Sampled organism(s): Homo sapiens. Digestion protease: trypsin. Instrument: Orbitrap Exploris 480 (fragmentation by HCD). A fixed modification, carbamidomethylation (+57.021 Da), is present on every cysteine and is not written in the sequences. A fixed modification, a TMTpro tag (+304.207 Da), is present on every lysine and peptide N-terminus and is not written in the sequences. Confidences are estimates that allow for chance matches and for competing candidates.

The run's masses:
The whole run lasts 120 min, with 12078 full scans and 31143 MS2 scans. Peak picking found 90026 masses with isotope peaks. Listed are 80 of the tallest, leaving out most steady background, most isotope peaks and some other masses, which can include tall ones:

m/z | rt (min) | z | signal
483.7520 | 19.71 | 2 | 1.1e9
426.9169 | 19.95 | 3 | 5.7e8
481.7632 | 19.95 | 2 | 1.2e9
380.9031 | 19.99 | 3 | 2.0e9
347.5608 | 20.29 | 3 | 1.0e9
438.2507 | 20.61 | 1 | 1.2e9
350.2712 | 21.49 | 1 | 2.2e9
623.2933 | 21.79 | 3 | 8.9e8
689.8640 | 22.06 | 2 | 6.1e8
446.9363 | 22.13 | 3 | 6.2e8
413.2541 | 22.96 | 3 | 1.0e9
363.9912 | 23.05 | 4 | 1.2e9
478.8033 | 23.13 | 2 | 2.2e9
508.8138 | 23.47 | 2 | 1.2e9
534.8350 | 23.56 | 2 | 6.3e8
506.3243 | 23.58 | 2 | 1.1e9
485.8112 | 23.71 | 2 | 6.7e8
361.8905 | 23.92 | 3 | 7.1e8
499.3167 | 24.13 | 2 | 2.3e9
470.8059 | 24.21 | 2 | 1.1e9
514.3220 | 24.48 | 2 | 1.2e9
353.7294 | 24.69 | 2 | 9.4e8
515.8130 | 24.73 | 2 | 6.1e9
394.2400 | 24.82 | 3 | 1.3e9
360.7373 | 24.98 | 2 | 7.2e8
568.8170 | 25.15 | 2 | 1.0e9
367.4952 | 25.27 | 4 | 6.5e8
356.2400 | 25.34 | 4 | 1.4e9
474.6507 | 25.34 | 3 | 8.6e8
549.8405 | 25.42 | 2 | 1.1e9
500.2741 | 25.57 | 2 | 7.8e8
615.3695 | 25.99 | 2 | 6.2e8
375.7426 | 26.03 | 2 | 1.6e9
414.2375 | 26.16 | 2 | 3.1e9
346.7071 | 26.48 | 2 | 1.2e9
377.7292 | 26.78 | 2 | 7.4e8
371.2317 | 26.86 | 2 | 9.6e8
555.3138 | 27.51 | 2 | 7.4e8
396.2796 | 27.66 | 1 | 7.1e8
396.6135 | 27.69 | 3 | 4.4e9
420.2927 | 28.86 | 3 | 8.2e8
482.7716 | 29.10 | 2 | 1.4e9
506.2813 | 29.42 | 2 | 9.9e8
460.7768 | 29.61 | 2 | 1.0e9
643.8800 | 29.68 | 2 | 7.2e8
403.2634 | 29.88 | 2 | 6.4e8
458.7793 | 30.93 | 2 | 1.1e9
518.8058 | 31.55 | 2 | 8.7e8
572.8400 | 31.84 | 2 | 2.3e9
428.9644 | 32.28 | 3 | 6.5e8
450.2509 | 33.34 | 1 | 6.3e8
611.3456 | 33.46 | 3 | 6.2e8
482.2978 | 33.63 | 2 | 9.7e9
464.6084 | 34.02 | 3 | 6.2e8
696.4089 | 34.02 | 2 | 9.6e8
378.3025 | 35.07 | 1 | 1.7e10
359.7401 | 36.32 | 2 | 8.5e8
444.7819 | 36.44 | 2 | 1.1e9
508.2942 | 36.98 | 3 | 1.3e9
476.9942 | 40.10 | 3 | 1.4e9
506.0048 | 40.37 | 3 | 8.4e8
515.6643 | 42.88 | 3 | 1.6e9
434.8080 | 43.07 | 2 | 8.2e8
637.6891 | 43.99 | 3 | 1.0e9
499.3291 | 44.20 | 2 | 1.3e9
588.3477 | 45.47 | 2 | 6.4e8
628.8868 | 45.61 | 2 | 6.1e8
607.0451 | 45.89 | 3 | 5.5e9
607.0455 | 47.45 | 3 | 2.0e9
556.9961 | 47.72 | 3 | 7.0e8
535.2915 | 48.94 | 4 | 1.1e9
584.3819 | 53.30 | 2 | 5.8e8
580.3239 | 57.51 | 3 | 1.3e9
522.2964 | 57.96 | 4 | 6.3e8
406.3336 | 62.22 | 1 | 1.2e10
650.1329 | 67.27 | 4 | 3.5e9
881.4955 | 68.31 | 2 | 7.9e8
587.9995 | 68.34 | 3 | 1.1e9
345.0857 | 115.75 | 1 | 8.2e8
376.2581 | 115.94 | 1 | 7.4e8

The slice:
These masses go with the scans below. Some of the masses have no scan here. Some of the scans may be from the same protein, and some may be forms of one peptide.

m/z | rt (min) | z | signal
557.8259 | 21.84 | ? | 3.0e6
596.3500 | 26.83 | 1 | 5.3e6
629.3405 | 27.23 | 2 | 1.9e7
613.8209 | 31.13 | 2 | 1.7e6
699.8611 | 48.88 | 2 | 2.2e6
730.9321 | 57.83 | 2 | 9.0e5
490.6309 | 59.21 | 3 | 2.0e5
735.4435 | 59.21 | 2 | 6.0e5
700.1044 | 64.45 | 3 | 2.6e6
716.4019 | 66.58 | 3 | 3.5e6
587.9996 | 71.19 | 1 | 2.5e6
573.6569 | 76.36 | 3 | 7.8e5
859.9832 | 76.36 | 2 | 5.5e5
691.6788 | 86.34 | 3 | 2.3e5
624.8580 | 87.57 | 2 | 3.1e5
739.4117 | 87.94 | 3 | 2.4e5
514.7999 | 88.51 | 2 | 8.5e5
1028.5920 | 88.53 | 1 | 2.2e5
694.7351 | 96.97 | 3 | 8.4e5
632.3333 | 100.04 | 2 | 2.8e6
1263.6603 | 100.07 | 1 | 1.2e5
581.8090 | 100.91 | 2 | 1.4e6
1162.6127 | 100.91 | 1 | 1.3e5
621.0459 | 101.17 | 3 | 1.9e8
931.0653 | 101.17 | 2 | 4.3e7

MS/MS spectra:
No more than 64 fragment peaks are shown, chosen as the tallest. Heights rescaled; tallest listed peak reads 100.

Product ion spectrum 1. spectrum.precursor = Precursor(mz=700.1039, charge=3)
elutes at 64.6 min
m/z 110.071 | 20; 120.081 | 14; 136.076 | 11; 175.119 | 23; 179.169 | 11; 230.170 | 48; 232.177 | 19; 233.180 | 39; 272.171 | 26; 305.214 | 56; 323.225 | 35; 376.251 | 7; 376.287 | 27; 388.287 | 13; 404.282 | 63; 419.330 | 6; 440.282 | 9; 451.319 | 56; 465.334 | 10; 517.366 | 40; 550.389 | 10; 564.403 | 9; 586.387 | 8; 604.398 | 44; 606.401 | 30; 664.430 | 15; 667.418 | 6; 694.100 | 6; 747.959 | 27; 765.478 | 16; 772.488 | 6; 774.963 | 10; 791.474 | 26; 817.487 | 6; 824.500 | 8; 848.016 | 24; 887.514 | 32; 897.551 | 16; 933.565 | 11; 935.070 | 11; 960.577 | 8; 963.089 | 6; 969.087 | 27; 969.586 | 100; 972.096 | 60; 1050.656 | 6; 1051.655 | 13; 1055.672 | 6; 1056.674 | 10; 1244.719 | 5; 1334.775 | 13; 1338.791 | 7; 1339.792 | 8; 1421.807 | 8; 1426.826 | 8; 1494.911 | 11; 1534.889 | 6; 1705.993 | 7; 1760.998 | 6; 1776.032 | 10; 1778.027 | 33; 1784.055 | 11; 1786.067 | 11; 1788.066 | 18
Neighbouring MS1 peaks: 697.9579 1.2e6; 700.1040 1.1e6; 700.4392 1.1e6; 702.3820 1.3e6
Match: no peptide assigned

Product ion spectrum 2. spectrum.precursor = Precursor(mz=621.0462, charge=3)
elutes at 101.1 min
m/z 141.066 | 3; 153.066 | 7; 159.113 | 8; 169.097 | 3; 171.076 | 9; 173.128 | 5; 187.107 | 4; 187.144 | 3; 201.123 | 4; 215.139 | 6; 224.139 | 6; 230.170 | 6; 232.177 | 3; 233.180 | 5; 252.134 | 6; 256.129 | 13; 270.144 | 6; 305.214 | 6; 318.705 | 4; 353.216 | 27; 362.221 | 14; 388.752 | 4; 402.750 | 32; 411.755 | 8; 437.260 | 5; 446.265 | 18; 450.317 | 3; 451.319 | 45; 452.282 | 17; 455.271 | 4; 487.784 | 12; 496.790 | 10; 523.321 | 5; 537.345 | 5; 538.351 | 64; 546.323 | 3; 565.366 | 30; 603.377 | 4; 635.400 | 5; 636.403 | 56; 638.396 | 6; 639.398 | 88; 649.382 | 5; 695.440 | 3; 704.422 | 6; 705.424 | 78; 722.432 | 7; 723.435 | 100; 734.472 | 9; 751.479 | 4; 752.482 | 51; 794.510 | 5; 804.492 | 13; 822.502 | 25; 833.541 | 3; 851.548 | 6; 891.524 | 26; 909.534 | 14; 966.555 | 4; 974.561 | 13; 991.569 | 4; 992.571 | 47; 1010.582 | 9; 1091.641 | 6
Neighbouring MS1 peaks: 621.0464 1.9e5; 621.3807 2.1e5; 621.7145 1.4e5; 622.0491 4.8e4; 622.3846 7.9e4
Match: FLASVSTVLTSK, probability 0.99
From: Hemoglobin subunit alpha (HBA1, P69905) (or a close relative)
Assignments: y_1 (451.32), y_2 (538.35), y_3 (639.40), y_4 (752.48), y_5 (851.55), y_11++ (705.42), b_1 (452.28), b_2 (565.37), b_3 (636.40), b_4 (723.44), b_5 (822.50), b_6 (909.53), b_7 (1010.58), y_4-H2O (734.47), y_5-H2O (833.54), b_5-H2O (804.49), b_6-H2O (891.52), b_7-H2O (992.57), b_8-H2O (1091.64), a_4 (695.44), a_5 (794.51), int SV-CO (159.11), int SV-H2O (169.10), int TV-CO (173.13), int SV (187.11), int LT-CO (187.14), int TV (201.12), int LT (215.14), tag ion (305.21)

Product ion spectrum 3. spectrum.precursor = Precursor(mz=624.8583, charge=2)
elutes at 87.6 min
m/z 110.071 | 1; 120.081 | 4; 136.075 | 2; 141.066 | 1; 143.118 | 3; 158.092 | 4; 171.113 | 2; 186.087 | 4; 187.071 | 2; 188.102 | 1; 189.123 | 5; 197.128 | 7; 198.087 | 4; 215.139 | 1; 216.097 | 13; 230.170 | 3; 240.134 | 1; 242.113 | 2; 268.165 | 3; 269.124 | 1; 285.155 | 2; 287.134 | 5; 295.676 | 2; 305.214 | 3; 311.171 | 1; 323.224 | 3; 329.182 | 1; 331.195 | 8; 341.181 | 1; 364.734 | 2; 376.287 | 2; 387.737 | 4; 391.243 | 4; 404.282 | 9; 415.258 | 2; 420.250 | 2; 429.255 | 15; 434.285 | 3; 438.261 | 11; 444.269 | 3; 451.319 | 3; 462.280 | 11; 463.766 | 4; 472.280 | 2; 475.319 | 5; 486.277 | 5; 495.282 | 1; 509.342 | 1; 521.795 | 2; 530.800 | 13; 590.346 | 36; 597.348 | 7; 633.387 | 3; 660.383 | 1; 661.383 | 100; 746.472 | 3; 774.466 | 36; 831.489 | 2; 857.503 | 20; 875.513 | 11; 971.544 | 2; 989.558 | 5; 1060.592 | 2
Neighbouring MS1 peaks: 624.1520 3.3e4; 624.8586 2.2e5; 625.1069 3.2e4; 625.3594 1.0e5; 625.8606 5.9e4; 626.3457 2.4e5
Match: VADALTNAVA, probability 0.99
From: Hemoglobin subunit alpha (HBA1, P69905) (or a close relative)
Assignments: y_2 (189.12), b_1 (404.28), b_2 (475.32), b_3 (590.35), b_4 (661.38), b_5 (774.47), b_6 (875.51), b_7 (989.56), b_8 (1060.59), y_2-H2O (171.11), b_6-H2O (857.50), b_7-H2O (971.54), a_1 (376.29), a_4 (633.39), a_5 (746.47), int NA-CO (158.09), int NA (186.09), int AD (187.07), int TN-CO (188.10), int LT-H2O (197.13), int TN-H2O (198.09), int LT (215.14), int TN (216.10), int TNA-H2O (269.12), int NAV (285.16), int TNA (287.13), int LTN-H2O (311.17), int LTN (329.18), tag ion (305.21)

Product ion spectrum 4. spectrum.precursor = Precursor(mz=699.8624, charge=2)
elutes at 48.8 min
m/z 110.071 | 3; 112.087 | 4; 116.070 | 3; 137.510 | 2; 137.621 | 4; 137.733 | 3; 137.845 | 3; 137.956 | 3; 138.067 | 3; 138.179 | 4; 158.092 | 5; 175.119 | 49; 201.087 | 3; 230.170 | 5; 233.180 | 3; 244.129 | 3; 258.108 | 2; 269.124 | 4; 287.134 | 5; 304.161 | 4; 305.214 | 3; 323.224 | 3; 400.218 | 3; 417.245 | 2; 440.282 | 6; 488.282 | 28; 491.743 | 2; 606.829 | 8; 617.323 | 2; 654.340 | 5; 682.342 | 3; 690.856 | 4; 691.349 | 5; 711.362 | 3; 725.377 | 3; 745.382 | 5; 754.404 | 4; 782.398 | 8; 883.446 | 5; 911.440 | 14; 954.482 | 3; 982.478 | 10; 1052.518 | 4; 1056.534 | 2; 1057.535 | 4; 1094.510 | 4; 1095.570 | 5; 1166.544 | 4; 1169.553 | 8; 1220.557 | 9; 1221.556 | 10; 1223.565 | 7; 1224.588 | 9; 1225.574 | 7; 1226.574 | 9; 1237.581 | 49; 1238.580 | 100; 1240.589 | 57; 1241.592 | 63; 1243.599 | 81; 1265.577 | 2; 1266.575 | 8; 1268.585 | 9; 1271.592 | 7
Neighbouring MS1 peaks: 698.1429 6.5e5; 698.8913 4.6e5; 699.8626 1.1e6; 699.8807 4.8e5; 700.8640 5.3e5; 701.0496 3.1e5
Match: GEYGAEALER, probability 0.99
From: Hemoglobin subunit alpha (HBA1, P69905) (or a close relative)
Assignments: y_1 (175.12), y_2 (304.16), y_3 (417.25), y_4 (488.28), y_5 (617.32), y_7 (745.38), b_3 (654.34), b_4 (711.36), b_5 (782.40), b_6 (911.44), b_7 (982.48), b_8 (1095.57), y_1-NH3 (158.09), y_2-NH3 (287.13), y_3-NH3 (400.22), a_5 (754.40), a_6 (883.45), a_7 (954.48), precursor-H2O++ (690.86), precursor-NH3++ (691.35), int GAE (258.11), imm(R-NH3) (112.09), tag ion (305.21)

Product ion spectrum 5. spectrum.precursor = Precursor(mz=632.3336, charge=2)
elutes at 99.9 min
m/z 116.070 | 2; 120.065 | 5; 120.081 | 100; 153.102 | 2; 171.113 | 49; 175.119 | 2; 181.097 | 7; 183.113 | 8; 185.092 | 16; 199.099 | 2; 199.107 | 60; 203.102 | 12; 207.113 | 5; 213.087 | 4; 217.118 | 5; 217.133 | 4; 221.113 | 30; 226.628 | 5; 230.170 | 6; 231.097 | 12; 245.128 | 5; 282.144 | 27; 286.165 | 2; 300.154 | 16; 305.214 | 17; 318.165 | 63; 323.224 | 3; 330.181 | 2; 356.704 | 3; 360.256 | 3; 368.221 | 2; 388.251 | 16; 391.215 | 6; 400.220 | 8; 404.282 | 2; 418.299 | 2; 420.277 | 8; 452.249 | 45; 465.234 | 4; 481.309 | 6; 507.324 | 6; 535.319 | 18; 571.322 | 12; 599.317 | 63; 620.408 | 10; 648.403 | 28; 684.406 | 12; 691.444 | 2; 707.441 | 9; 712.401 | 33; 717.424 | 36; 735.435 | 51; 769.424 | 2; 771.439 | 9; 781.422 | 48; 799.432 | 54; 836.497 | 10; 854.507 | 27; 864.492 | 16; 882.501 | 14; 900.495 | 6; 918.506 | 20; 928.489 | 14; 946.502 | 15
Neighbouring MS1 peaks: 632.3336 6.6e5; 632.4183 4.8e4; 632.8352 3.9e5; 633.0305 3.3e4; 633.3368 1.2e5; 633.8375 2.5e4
Match: M(+15.99)FLSFPTT, probability 0.99
From: Hemoglobin subunit alpha (HBA1, P69905) (or a close relative)
Assignments: y_1 (120.07), y_2 (221.11), y_3 (318.17), y_4 (465.23), b_1 (452.25), b_2 (599.32), b_3 (712.40), b_4 (799.43), b_5 (946.50), y_2-H2O (203.10), y_3-H2O (300.15), b_2-CH4SO (535.32), b_3-CH4SO (648.40), b_4-CH4SO (735.44), b_4-H2O (781.42), b_5-CH4SO (882.50), b_5-H2O (928.49), a_2 (571.32), a_3 (684.41), a_4 (771.44), a_5 (918.51), int PT-CO (171.11), int PT-H2O (181.10), int PT (199.11), int FP-CO (217.13), int FP (245.13), imm(F) (120.08), tag ion (305.21)

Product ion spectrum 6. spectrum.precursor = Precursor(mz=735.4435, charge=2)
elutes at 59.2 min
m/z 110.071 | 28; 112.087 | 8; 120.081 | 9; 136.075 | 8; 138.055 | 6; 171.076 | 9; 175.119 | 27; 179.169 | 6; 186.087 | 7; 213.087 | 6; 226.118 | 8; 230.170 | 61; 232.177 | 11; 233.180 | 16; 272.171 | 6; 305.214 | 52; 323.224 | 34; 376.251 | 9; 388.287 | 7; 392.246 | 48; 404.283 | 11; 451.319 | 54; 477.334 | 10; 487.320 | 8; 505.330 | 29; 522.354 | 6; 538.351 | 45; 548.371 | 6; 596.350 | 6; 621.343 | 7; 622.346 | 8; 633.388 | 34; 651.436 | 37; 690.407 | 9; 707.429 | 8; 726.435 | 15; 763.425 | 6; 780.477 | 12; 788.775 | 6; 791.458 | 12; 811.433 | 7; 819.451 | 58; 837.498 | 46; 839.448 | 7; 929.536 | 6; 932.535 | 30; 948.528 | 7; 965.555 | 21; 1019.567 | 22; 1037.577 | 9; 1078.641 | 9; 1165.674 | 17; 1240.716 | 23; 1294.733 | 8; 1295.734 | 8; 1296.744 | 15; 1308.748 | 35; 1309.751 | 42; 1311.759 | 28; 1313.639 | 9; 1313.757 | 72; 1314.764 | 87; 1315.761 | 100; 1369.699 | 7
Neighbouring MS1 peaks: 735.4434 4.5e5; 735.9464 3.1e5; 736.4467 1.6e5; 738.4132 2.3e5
Match: SIQGELSK, probability 0.99
From: Caveolae-associated protein 1 (CAVIN1, Q6NZI2)
Assignments: y_1 (451.32), y_2 (538.35), y_3 (651.44), y_4 (780.48), y_5 (837.50), y_6 (965.56), y_7 (1078.64), b_1 (392.25), b_2 (505.33), b_3 (633.39), b_4 (690.41), b_5 (819.45), b_6 (932.54), b_7 (1019.57), y_6-NH3 (948.53), b_2-H2O (487.32), a_2 (477.33), a_5 (791.46), precursor-H2O++ (726.44), tag ion (305.21)

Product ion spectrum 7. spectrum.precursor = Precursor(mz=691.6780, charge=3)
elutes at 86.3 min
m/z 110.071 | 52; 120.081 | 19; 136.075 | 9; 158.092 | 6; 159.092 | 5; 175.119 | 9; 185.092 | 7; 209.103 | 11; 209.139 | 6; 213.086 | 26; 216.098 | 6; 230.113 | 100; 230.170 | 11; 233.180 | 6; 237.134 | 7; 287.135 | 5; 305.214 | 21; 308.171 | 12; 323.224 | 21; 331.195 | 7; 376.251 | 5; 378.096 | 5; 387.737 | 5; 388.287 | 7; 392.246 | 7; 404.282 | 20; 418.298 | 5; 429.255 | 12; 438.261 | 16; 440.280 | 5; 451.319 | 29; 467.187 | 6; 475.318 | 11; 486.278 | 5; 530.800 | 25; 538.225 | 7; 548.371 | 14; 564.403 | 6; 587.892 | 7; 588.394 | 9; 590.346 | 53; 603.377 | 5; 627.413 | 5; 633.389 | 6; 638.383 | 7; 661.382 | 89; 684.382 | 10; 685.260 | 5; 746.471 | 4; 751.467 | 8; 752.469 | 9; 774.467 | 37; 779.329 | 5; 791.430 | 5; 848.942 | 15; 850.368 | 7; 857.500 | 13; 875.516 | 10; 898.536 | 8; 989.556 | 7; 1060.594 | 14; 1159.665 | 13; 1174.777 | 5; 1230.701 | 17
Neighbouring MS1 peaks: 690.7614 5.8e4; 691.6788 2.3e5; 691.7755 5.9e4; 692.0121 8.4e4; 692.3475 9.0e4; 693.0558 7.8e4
Against scan 3, the neutral mass is about 824.31 Da heavier. Shared peaks include scan 3's b_1, b_2, b_3, b_4, b_5, b_6, b_7 and b_8.
Match: VADALTNAVAHVDDM(+15.99)PN, probability 0.99
From: Hemoglobin subunit alpha (HBA1, P69905) (or a close relative)
Assignments: y_2 (230.11), b_1 (404.28), b_2 (475.32), b_3 (590.35), b_4 (661.38), b_5 (774.47), b_6 (875.52), b_7 (989.56), b_8 (1060.59), b_9 (1159.67), b_10 (1230.70), b_11++ (684.38), b_13++ (791.43), b_14++ (848.94), y_2-NH3 (213.09), y_7-CH4SO (779.33), y_8-CH4SO (850.37), b_6-H2O (857.50), a_4 (633.39), a_5 (746.47), int AH (209.10), int HV-CO (209.14), int TN (216.10), int HV (237.13), int TNA (287.14), int VAH (308.17), int DDM(+15.99) (378.10), int HVDD (467.19), imm(H) (110.07), tag ion (305.21)

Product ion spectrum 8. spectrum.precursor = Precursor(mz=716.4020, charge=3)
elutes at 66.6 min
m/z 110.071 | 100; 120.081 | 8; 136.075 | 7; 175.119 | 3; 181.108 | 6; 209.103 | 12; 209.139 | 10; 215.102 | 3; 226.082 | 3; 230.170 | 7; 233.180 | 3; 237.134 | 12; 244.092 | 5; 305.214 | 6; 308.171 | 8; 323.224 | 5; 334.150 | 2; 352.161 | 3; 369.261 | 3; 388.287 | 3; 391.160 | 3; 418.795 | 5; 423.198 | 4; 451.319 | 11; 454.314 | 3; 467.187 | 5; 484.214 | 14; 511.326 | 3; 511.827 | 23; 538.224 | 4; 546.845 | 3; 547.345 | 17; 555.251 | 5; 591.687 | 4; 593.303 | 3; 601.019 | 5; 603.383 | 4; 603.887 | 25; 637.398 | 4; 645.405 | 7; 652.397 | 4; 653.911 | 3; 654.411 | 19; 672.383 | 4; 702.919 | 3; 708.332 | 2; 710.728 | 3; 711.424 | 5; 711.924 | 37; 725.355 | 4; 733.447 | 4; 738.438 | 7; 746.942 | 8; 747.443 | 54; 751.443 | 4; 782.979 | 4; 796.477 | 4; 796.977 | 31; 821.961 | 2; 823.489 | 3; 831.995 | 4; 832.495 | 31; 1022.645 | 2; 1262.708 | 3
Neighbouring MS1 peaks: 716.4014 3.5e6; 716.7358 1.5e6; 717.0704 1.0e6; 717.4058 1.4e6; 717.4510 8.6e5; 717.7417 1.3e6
Match: KVADALTNAVAHVDD, probability 0.99
From: Hemoglobin subunit alpha (HBA1, P69905) (or a close relative)
Assignments: b_1++ (369.26), b_2++ (418.80), b_3++ (454.31), b_4 (1022.65), b_4++ (511.83), b_5++ (547.35), b_6++ (603.89), b_7++ (654.41), b_10++ (796.48), b_11++ (832.00), y_4-H2O (467.19), y_5-H2O (538.22), y_7-H2O (708.33), b_7-H2O++ (645.41), b_8-NH3++ (702.92), b_9-NH3++ (738.44), b_11-NH3++ (823.49), precursor-NH3+++ (710.73), int AH-CO (181.11), int AH (209.10), int HV-CO (209.14), int VD (215.10), int HV (237.13), int VAH (308.17), int HVD (352.16), int AHVD (423.20), imm(H) (110.07), tag ion (305.21)

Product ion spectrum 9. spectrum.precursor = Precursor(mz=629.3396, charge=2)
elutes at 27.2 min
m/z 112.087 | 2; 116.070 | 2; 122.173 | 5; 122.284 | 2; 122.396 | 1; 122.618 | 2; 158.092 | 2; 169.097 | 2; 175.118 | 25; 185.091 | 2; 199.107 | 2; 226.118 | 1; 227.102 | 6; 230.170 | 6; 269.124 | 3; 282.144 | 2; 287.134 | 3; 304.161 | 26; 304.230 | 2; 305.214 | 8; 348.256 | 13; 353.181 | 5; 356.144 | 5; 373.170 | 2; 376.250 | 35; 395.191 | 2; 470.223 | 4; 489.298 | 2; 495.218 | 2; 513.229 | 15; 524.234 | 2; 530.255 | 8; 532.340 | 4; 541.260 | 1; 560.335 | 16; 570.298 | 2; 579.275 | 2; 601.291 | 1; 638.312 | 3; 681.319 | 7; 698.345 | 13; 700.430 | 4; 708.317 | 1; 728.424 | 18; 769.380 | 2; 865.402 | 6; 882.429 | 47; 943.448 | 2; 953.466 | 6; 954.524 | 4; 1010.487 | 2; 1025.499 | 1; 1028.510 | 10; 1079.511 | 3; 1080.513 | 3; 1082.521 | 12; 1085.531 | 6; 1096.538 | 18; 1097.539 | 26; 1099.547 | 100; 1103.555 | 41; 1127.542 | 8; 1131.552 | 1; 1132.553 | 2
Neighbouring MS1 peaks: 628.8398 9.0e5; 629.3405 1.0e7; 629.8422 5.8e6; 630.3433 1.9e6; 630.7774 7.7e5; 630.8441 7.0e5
Match: AP(+15.99)APAPEER, probability 0.90
From: Adipocyte enhancer-binding protein 1 (AEBP1, Q8IUX7)
Assignments: y_1 (175.12), y_2 (304.16), y_4 (530.26), y_5 (601.29), y_6 (698.35), y_7 (769.38), y_8 (882.43), b_1 (376.25), b_2 (489.30), b_3 (560.34), b_5 (728.42), b_7 (954.52), y_1-NH3 (158.09), y_2-NH3 (287.13), y_4-NH3 (513.23), y_6-NH3 (681.32), y_8-NH3 (865.40), a_1 (348.26), a_3 (532.34), a_5 (700.43), int AP (169.10), int P(+15.99)A (185.09), int PE-CO (199.11), int PE (227.10), int P(+15.99)AP (282.14), int P(+15.99)APA (353.18), int PEE (356.14), int PAPE (395.19), int PAPEE (524.23), int P(+15.99)APAPE (579.28), imm(R-NH3) (112.09), tag ion (305.21)

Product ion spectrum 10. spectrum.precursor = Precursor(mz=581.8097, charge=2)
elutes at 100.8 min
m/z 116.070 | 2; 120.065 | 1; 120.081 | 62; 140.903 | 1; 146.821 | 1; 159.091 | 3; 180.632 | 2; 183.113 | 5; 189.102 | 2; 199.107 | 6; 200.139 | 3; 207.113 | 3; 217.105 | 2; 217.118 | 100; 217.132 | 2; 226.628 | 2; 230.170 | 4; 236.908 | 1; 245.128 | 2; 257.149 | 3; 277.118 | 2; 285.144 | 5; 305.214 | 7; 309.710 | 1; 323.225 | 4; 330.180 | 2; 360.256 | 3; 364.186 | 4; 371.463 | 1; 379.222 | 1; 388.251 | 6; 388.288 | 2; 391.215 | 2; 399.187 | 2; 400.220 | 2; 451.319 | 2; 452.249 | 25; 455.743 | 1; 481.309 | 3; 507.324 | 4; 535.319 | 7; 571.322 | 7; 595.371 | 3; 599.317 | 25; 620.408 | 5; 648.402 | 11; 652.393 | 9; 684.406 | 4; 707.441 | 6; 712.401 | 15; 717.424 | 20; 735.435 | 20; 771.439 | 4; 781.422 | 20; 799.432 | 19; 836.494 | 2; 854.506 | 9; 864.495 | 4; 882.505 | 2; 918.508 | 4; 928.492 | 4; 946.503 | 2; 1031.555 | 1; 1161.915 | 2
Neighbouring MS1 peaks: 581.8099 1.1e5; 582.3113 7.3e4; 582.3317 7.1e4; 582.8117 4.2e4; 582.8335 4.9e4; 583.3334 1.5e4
Compared with scan 5, this peptide measures about 101.05 Da lighter. Recurring here: scan 5's b_1, b_2, b_3, b_4, b_5 and y_1. Shifted by that mass: scan 5's y_3 to 217.12 (y_2 here), y_4 to 364.19 (y_3 here).
Match: M(+15.99)FLSFPT, probability 0.99
From: Hemoglobin subunit alpha (HBA1, P69905) (or a close relative)
Assignments: y_1 (120.07), y_2 (217.12), y_3 (364.19), b_1 (452.25), b_2 (599.32), b_3 (712.40), b_4 (799.43), b_5 (946.50), y_2-H2O (199.11), b_2-CH4SO (535.32), b_3-CH4SO (648.40), b_4-CH4SO (735.44), b_4-H2O (781.42), b_5-CH4SO (882.51), b_5-H2O (928.49), a_2 (571.32), a_3 (684.41), a_4 (771.44), a_5 (918.51), int FP-CO (217.13), int FP (245.13), imm(F) (120.08), tag ion (305.21)

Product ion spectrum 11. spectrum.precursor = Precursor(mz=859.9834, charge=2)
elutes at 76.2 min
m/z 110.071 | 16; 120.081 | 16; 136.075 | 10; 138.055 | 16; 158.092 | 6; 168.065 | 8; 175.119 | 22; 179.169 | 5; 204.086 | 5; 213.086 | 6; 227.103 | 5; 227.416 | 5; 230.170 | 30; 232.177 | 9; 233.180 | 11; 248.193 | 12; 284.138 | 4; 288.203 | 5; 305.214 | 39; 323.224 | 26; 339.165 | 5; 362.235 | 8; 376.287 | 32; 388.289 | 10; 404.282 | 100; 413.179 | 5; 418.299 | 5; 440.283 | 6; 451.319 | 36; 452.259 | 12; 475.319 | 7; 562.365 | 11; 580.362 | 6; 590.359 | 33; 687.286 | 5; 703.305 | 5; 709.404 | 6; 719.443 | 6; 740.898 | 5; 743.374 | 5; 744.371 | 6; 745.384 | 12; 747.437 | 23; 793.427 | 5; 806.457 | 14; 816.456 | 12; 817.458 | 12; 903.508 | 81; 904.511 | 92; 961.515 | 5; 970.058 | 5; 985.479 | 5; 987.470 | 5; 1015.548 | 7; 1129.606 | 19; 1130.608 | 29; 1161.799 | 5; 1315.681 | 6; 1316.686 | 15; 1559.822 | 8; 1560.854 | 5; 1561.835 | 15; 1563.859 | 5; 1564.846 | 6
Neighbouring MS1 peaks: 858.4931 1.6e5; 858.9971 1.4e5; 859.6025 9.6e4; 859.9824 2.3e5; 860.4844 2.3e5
Match: VWPEPPEEK, probability 0.99
From: Adipocyte enhancer-binding protein 1 (AEBP1, Q8IUX7)
Assignments: y_1 (451.32), y_2 (580.36), y_3 (709.40), y_4 (806.46), y_5 (903.51), y_5++ (452.26), y_7 (1129.61), y_8 (1315.68), b_1 (404.28), b_2 (590.36), b_4 (816.46), a_1 (376.29), a_2 (562.37), int WPE (413.18), tag ion (305.21), b_4 13C (817.46), y_5 13C (904.51)

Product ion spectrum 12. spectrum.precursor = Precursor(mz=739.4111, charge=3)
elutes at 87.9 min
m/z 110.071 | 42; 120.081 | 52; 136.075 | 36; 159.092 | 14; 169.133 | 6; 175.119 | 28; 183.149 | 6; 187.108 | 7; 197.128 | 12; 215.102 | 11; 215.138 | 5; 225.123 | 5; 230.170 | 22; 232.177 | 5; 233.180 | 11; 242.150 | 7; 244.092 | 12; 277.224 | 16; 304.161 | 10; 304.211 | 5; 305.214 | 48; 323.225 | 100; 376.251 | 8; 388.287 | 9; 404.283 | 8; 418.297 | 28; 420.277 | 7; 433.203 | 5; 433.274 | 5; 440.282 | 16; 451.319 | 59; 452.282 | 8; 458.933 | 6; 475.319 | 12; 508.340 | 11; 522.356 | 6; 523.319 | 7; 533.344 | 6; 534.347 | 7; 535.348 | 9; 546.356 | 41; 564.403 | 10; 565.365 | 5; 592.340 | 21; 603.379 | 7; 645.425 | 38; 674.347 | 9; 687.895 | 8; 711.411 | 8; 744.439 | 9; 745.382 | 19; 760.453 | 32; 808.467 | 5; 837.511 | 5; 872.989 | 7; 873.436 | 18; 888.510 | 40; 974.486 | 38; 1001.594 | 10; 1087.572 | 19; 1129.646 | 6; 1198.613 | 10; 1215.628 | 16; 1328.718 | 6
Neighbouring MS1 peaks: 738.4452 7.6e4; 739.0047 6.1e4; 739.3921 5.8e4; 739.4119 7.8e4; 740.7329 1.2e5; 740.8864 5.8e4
Match: IGAVDQIQLTQAQLEER, probability 0.99
From: Caveolae-associated protein 1 (CAVIN1, Q6NZI2)
Assignments: y_1 (175.12), y_2 (304.16), y_3 (433.20), y_5 (674.35), y_6 (745.38), y_7 (873.44), y_8 (974.49), y_9 (1087.57), y_10 (1215.63), y_11 (1328.72), b_1 (418.30), b_2 (475.32), b_3 (546.36), b_4 (645.43), b_5 (760.45), b_6 (888.51), b_7 (1001.59), b_8 (1129.65), y_10-NH3 (1198.61), tag ion (305.21)

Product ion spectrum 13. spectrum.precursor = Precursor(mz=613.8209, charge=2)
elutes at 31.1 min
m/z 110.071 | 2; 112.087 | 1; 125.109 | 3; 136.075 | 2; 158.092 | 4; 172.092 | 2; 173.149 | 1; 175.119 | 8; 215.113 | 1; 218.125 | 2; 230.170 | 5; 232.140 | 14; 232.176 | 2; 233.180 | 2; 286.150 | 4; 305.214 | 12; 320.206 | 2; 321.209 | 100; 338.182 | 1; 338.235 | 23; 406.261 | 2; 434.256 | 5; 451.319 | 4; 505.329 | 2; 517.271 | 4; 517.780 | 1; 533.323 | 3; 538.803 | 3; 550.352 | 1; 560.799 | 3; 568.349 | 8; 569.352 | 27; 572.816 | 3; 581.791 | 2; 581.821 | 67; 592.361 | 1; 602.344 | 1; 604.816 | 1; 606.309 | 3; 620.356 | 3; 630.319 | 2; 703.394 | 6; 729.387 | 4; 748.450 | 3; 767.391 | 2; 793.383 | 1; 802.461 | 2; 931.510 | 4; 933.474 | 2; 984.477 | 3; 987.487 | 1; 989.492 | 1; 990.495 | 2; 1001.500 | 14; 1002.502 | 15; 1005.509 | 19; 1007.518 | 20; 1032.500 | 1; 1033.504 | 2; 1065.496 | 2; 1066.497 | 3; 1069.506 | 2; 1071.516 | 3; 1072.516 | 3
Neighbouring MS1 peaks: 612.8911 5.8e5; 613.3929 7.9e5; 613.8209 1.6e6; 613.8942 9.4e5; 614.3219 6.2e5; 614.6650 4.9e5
Match: EVSM(+15.99)VEGR, probability 0.90
From: EMILIN-2 (EMILIN2, Q9BXX0)
Assignments: y_1 (175.12), y_2 (232.14), y_7 (793.38), b_1 (434.26), b_2 (533.32), b_3 (620.36), b_4 (767.39), y_1-NH3 (158.09), y_2-NH3 (215.11), y_6-CH4SO (630.32), y_7-CH4SO (729.39), b_3-H2O (602.34), b_4-CH4SO (703.39), b_5-CH4SO (802.46), a_1 (406.26), a_2 (505.33), a_3 (592.36), precursor-CH4SO++ (581.82), precursor-H2O++ (604.82), imm(R-NH3) (112.09), tag ion (305.21)

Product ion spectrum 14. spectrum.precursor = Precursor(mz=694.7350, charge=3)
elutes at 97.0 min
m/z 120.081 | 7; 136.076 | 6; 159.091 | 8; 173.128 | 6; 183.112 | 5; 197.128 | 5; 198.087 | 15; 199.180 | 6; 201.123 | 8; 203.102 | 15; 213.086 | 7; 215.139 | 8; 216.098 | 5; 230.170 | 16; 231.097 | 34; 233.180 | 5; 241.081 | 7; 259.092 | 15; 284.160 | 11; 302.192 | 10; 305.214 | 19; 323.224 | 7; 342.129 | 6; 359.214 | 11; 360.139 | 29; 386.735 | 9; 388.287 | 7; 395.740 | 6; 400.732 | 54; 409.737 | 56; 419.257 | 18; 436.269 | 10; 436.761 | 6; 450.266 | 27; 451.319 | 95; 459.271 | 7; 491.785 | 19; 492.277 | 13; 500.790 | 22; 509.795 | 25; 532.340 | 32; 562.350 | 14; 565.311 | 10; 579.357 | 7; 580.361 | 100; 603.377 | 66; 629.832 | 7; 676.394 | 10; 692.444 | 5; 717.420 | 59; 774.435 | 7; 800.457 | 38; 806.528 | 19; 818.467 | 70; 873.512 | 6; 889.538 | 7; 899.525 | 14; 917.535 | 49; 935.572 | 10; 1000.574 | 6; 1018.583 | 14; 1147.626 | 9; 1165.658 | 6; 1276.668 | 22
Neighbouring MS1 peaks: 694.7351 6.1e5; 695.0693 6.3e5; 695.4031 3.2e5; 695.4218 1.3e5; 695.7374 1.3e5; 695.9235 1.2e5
Match: NLANTVTEEILEK, probability 0.99
From: Heterogeneous nuclear ribonucleoprotein Q (SYNCRIP, O60506)
Assignments: y_1 (451.32), y_2 (580.36), y_4 (806.53), y_5 (935.57), y_7 (1165.66), b_1 (419.26), b_2 (532.34), b_3 (603.38), b_4 (717.42), b_5 (818.47), b_6 (917.54), b_7 (1018.58), b_8 (1147.63), b_9 (1276.67), y_2-H2O (562.35), b_5-H2O (800.46), b_6-H2O (899.53), b_7-H2O (1000.57), a_6 (889.54), int TV-CO (173.13), int TV-H2O (183.11), int NT-H2O (198.09), int TV (201.12), int TE-CO (203.10), int TE-H2O (213.09), int NT (216.10), int TE (231.10), int EE-H2O (241.08), int EE (259.09), int TEE-H2O (342.13), int TEE (360.14), tag ion (305.21)

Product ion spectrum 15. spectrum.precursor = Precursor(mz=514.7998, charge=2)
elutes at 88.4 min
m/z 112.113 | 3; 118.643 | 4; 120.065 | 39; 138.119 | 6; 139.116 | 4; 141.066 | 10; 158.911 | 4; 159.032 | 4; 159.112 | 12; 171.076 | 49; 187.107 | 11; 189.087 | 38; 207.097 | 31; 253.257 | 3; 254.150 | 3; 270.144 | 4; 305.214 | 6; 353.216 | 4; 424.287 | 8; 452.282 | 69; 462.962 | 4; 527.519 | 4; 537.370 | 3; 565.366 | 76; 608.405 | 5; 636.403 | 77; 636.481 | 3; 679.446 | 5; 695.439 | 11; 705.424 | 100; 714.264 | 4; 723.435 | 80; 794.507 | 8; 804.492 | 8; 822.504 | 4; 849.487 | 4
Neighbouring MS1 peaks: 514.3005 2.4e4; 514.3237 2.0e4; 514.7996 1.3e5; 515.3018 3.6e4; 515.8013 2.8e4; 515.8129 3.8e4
Relative to scan 2, the neutral mass is about 832.53 Da lighter. Recurring here: that scan's b_1, b_2, b_3, b_4 and b_5.
Match: FLASVST, probability 0.99
From: Hemoglobin subunit alpha (HBA1, P69905) (or a close relative)
Assignments: y_1 (120.07), y_2 (207.10), b_1 (452.28), b_2 (565.37), b_3 (636.40), b_4 (723.44), b_5 (822.50), y_2-H2O (189.09), b_4-H2O (705.42), b_5-H2O (804.49), a_1 (424.29), a_2 (537.37), a_3 (608.41), a_4 (695.44), a_5 (794.51), int SV-CO (159.11), int SV (187.11), tag ion (305.21)

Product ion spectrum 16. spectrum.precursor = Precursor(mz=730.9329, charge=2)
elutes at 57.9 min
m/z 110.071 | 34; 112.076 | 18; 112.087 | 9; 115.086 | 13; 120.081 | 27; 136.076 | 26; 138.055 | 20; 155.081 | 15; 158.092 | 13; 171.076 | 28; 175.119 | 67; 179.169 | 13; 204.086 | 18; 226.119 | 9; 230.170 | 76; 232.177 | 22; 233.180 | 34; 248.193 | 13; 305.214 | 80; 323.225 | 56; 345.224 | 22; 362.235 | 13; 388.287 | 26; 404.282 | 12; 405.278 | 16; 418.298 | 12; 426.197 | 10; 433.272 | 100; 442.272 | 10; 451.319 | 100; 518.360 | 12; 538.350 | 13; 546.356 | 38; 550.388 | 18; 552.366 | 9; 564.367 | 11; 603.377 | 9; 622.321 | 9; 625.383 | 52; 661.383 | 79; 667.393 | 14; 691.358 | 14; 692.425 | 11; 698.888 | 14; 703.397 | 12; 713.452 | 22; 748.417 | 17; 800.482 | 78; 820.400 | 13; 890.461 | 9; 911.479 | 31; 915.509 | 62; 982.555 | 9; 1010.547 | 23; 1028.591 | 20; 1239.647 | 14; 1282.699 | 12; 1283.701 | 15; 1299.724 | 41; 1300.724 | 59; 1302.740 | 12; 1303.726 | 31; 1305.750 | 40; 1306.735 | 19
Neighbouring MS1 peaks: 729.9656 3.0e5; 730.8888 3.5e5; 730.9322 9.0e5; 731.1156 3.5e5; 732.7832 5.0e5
Match: QIN(+0.98)SYVK, probability 0.99
From: Corticosteroid-binding globulin (SERPINA6, P08185)
Assignments: y_1 (451.32), y_2 (550.39), y_3 (713.45), y_4 (800.48), y_5 (915.51), y_6 (1028.59), b_1 (433.27), b_2 (546.36), b_3 (661.38), b_4 (748.42), b_5 (911.48), b_6 (1010.55), a_1 (405.28), a_2 (518.36), a_6 (982.56), imm(Y) (136.08), tag ion (305.21)

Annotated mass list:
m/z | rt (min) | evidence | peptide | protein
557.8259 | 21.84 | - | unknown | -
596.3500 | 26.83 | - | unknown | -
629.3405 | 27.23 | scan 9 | AP(+15.99)APAPEER | AEBP1
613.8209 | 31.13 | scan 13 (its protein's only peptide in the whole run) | EVSM(+15.99)VEGR | EMILIN2 (rests on one peptide)
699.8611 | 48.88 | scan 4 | GEYGAEALER | HBA1 (or a close relative)
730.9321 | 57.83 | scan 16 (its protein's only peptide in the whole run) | QIN(+0.98)SYVK | SERPINA6 (rests on one peptide)
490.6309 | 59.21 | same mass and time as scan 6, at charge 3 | SIQGELSK | CAVIN1
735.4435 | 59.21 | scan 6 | SIQGELSK | CAVIN1
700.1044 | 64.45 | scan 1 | unknown | -
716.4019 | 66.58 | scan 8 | KVADALTNAVAHVDD | HBA1 (or a close relative)
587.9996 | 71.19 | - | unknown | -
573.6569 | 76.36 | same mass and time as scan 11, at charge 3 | VWPEPPEEK | AEBP1
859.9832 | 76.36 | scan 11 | VWPEPPEEK | AEBP1
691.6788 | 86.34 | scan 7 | VADALTNAVAHVDDM(+15.99)PN | HBA1 (or a close relative)
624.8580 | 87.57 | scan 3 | VADALTNAVA | HBA1 (or a close relative)
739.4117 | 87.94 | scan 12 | IGAVDQIQLTQAQLEER | CAVIN1
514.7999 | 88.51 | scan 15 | FLASVST | HBA1 (or a close relative)
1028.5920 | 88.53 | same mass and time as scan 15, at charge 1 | FLASVST | HBA1 (or a close relative)
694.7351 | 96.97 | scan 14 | NLANTVTEEILEK | SYNCRIP
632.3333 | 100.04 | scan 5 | M(+15.99)FLSFPTT | HBA1 (or a close relative)
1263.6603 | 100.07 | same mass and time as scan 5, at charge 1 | M(+15.99)FLSFPTT | HBA1 (or a close relative)
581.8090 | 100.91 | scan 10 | M(+15.99)FLSFPT | HBA1 (or a close relative)
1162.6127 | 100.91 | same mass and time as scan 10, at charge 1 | M(+15.99)FLSFPT | HBA1 (or a close relative)
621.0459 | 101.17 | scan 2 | FLASVSTVLTSK | HBA1 (or a close relative)
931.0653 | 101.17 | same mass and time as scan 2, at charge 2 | FLASVSTVLTSK | HBA1 (or a close relative)

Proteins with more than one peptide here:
- Scans 2, 3, 4, 5, 7, 8, 10 and 15: 8 peptides of Hemoglobin subunit alpha (HBA1, P69905). These scans cover residues 23-40, 62-79 and 129-140 of its 142 residues.
- Scans 6 and 12: 2 peptides of Caveolae-associated protein 1 (CAVIN1, Q6NZI2). These scans cover residues 62-78 and 88-95 of its 390 residues.
- Scans 9 and 11: 2 peptides of Adipocyte enhancer-binding protein 1 (AEBP1, Q8IUX7). These scans cover residues 269-286 of its 1158 residues.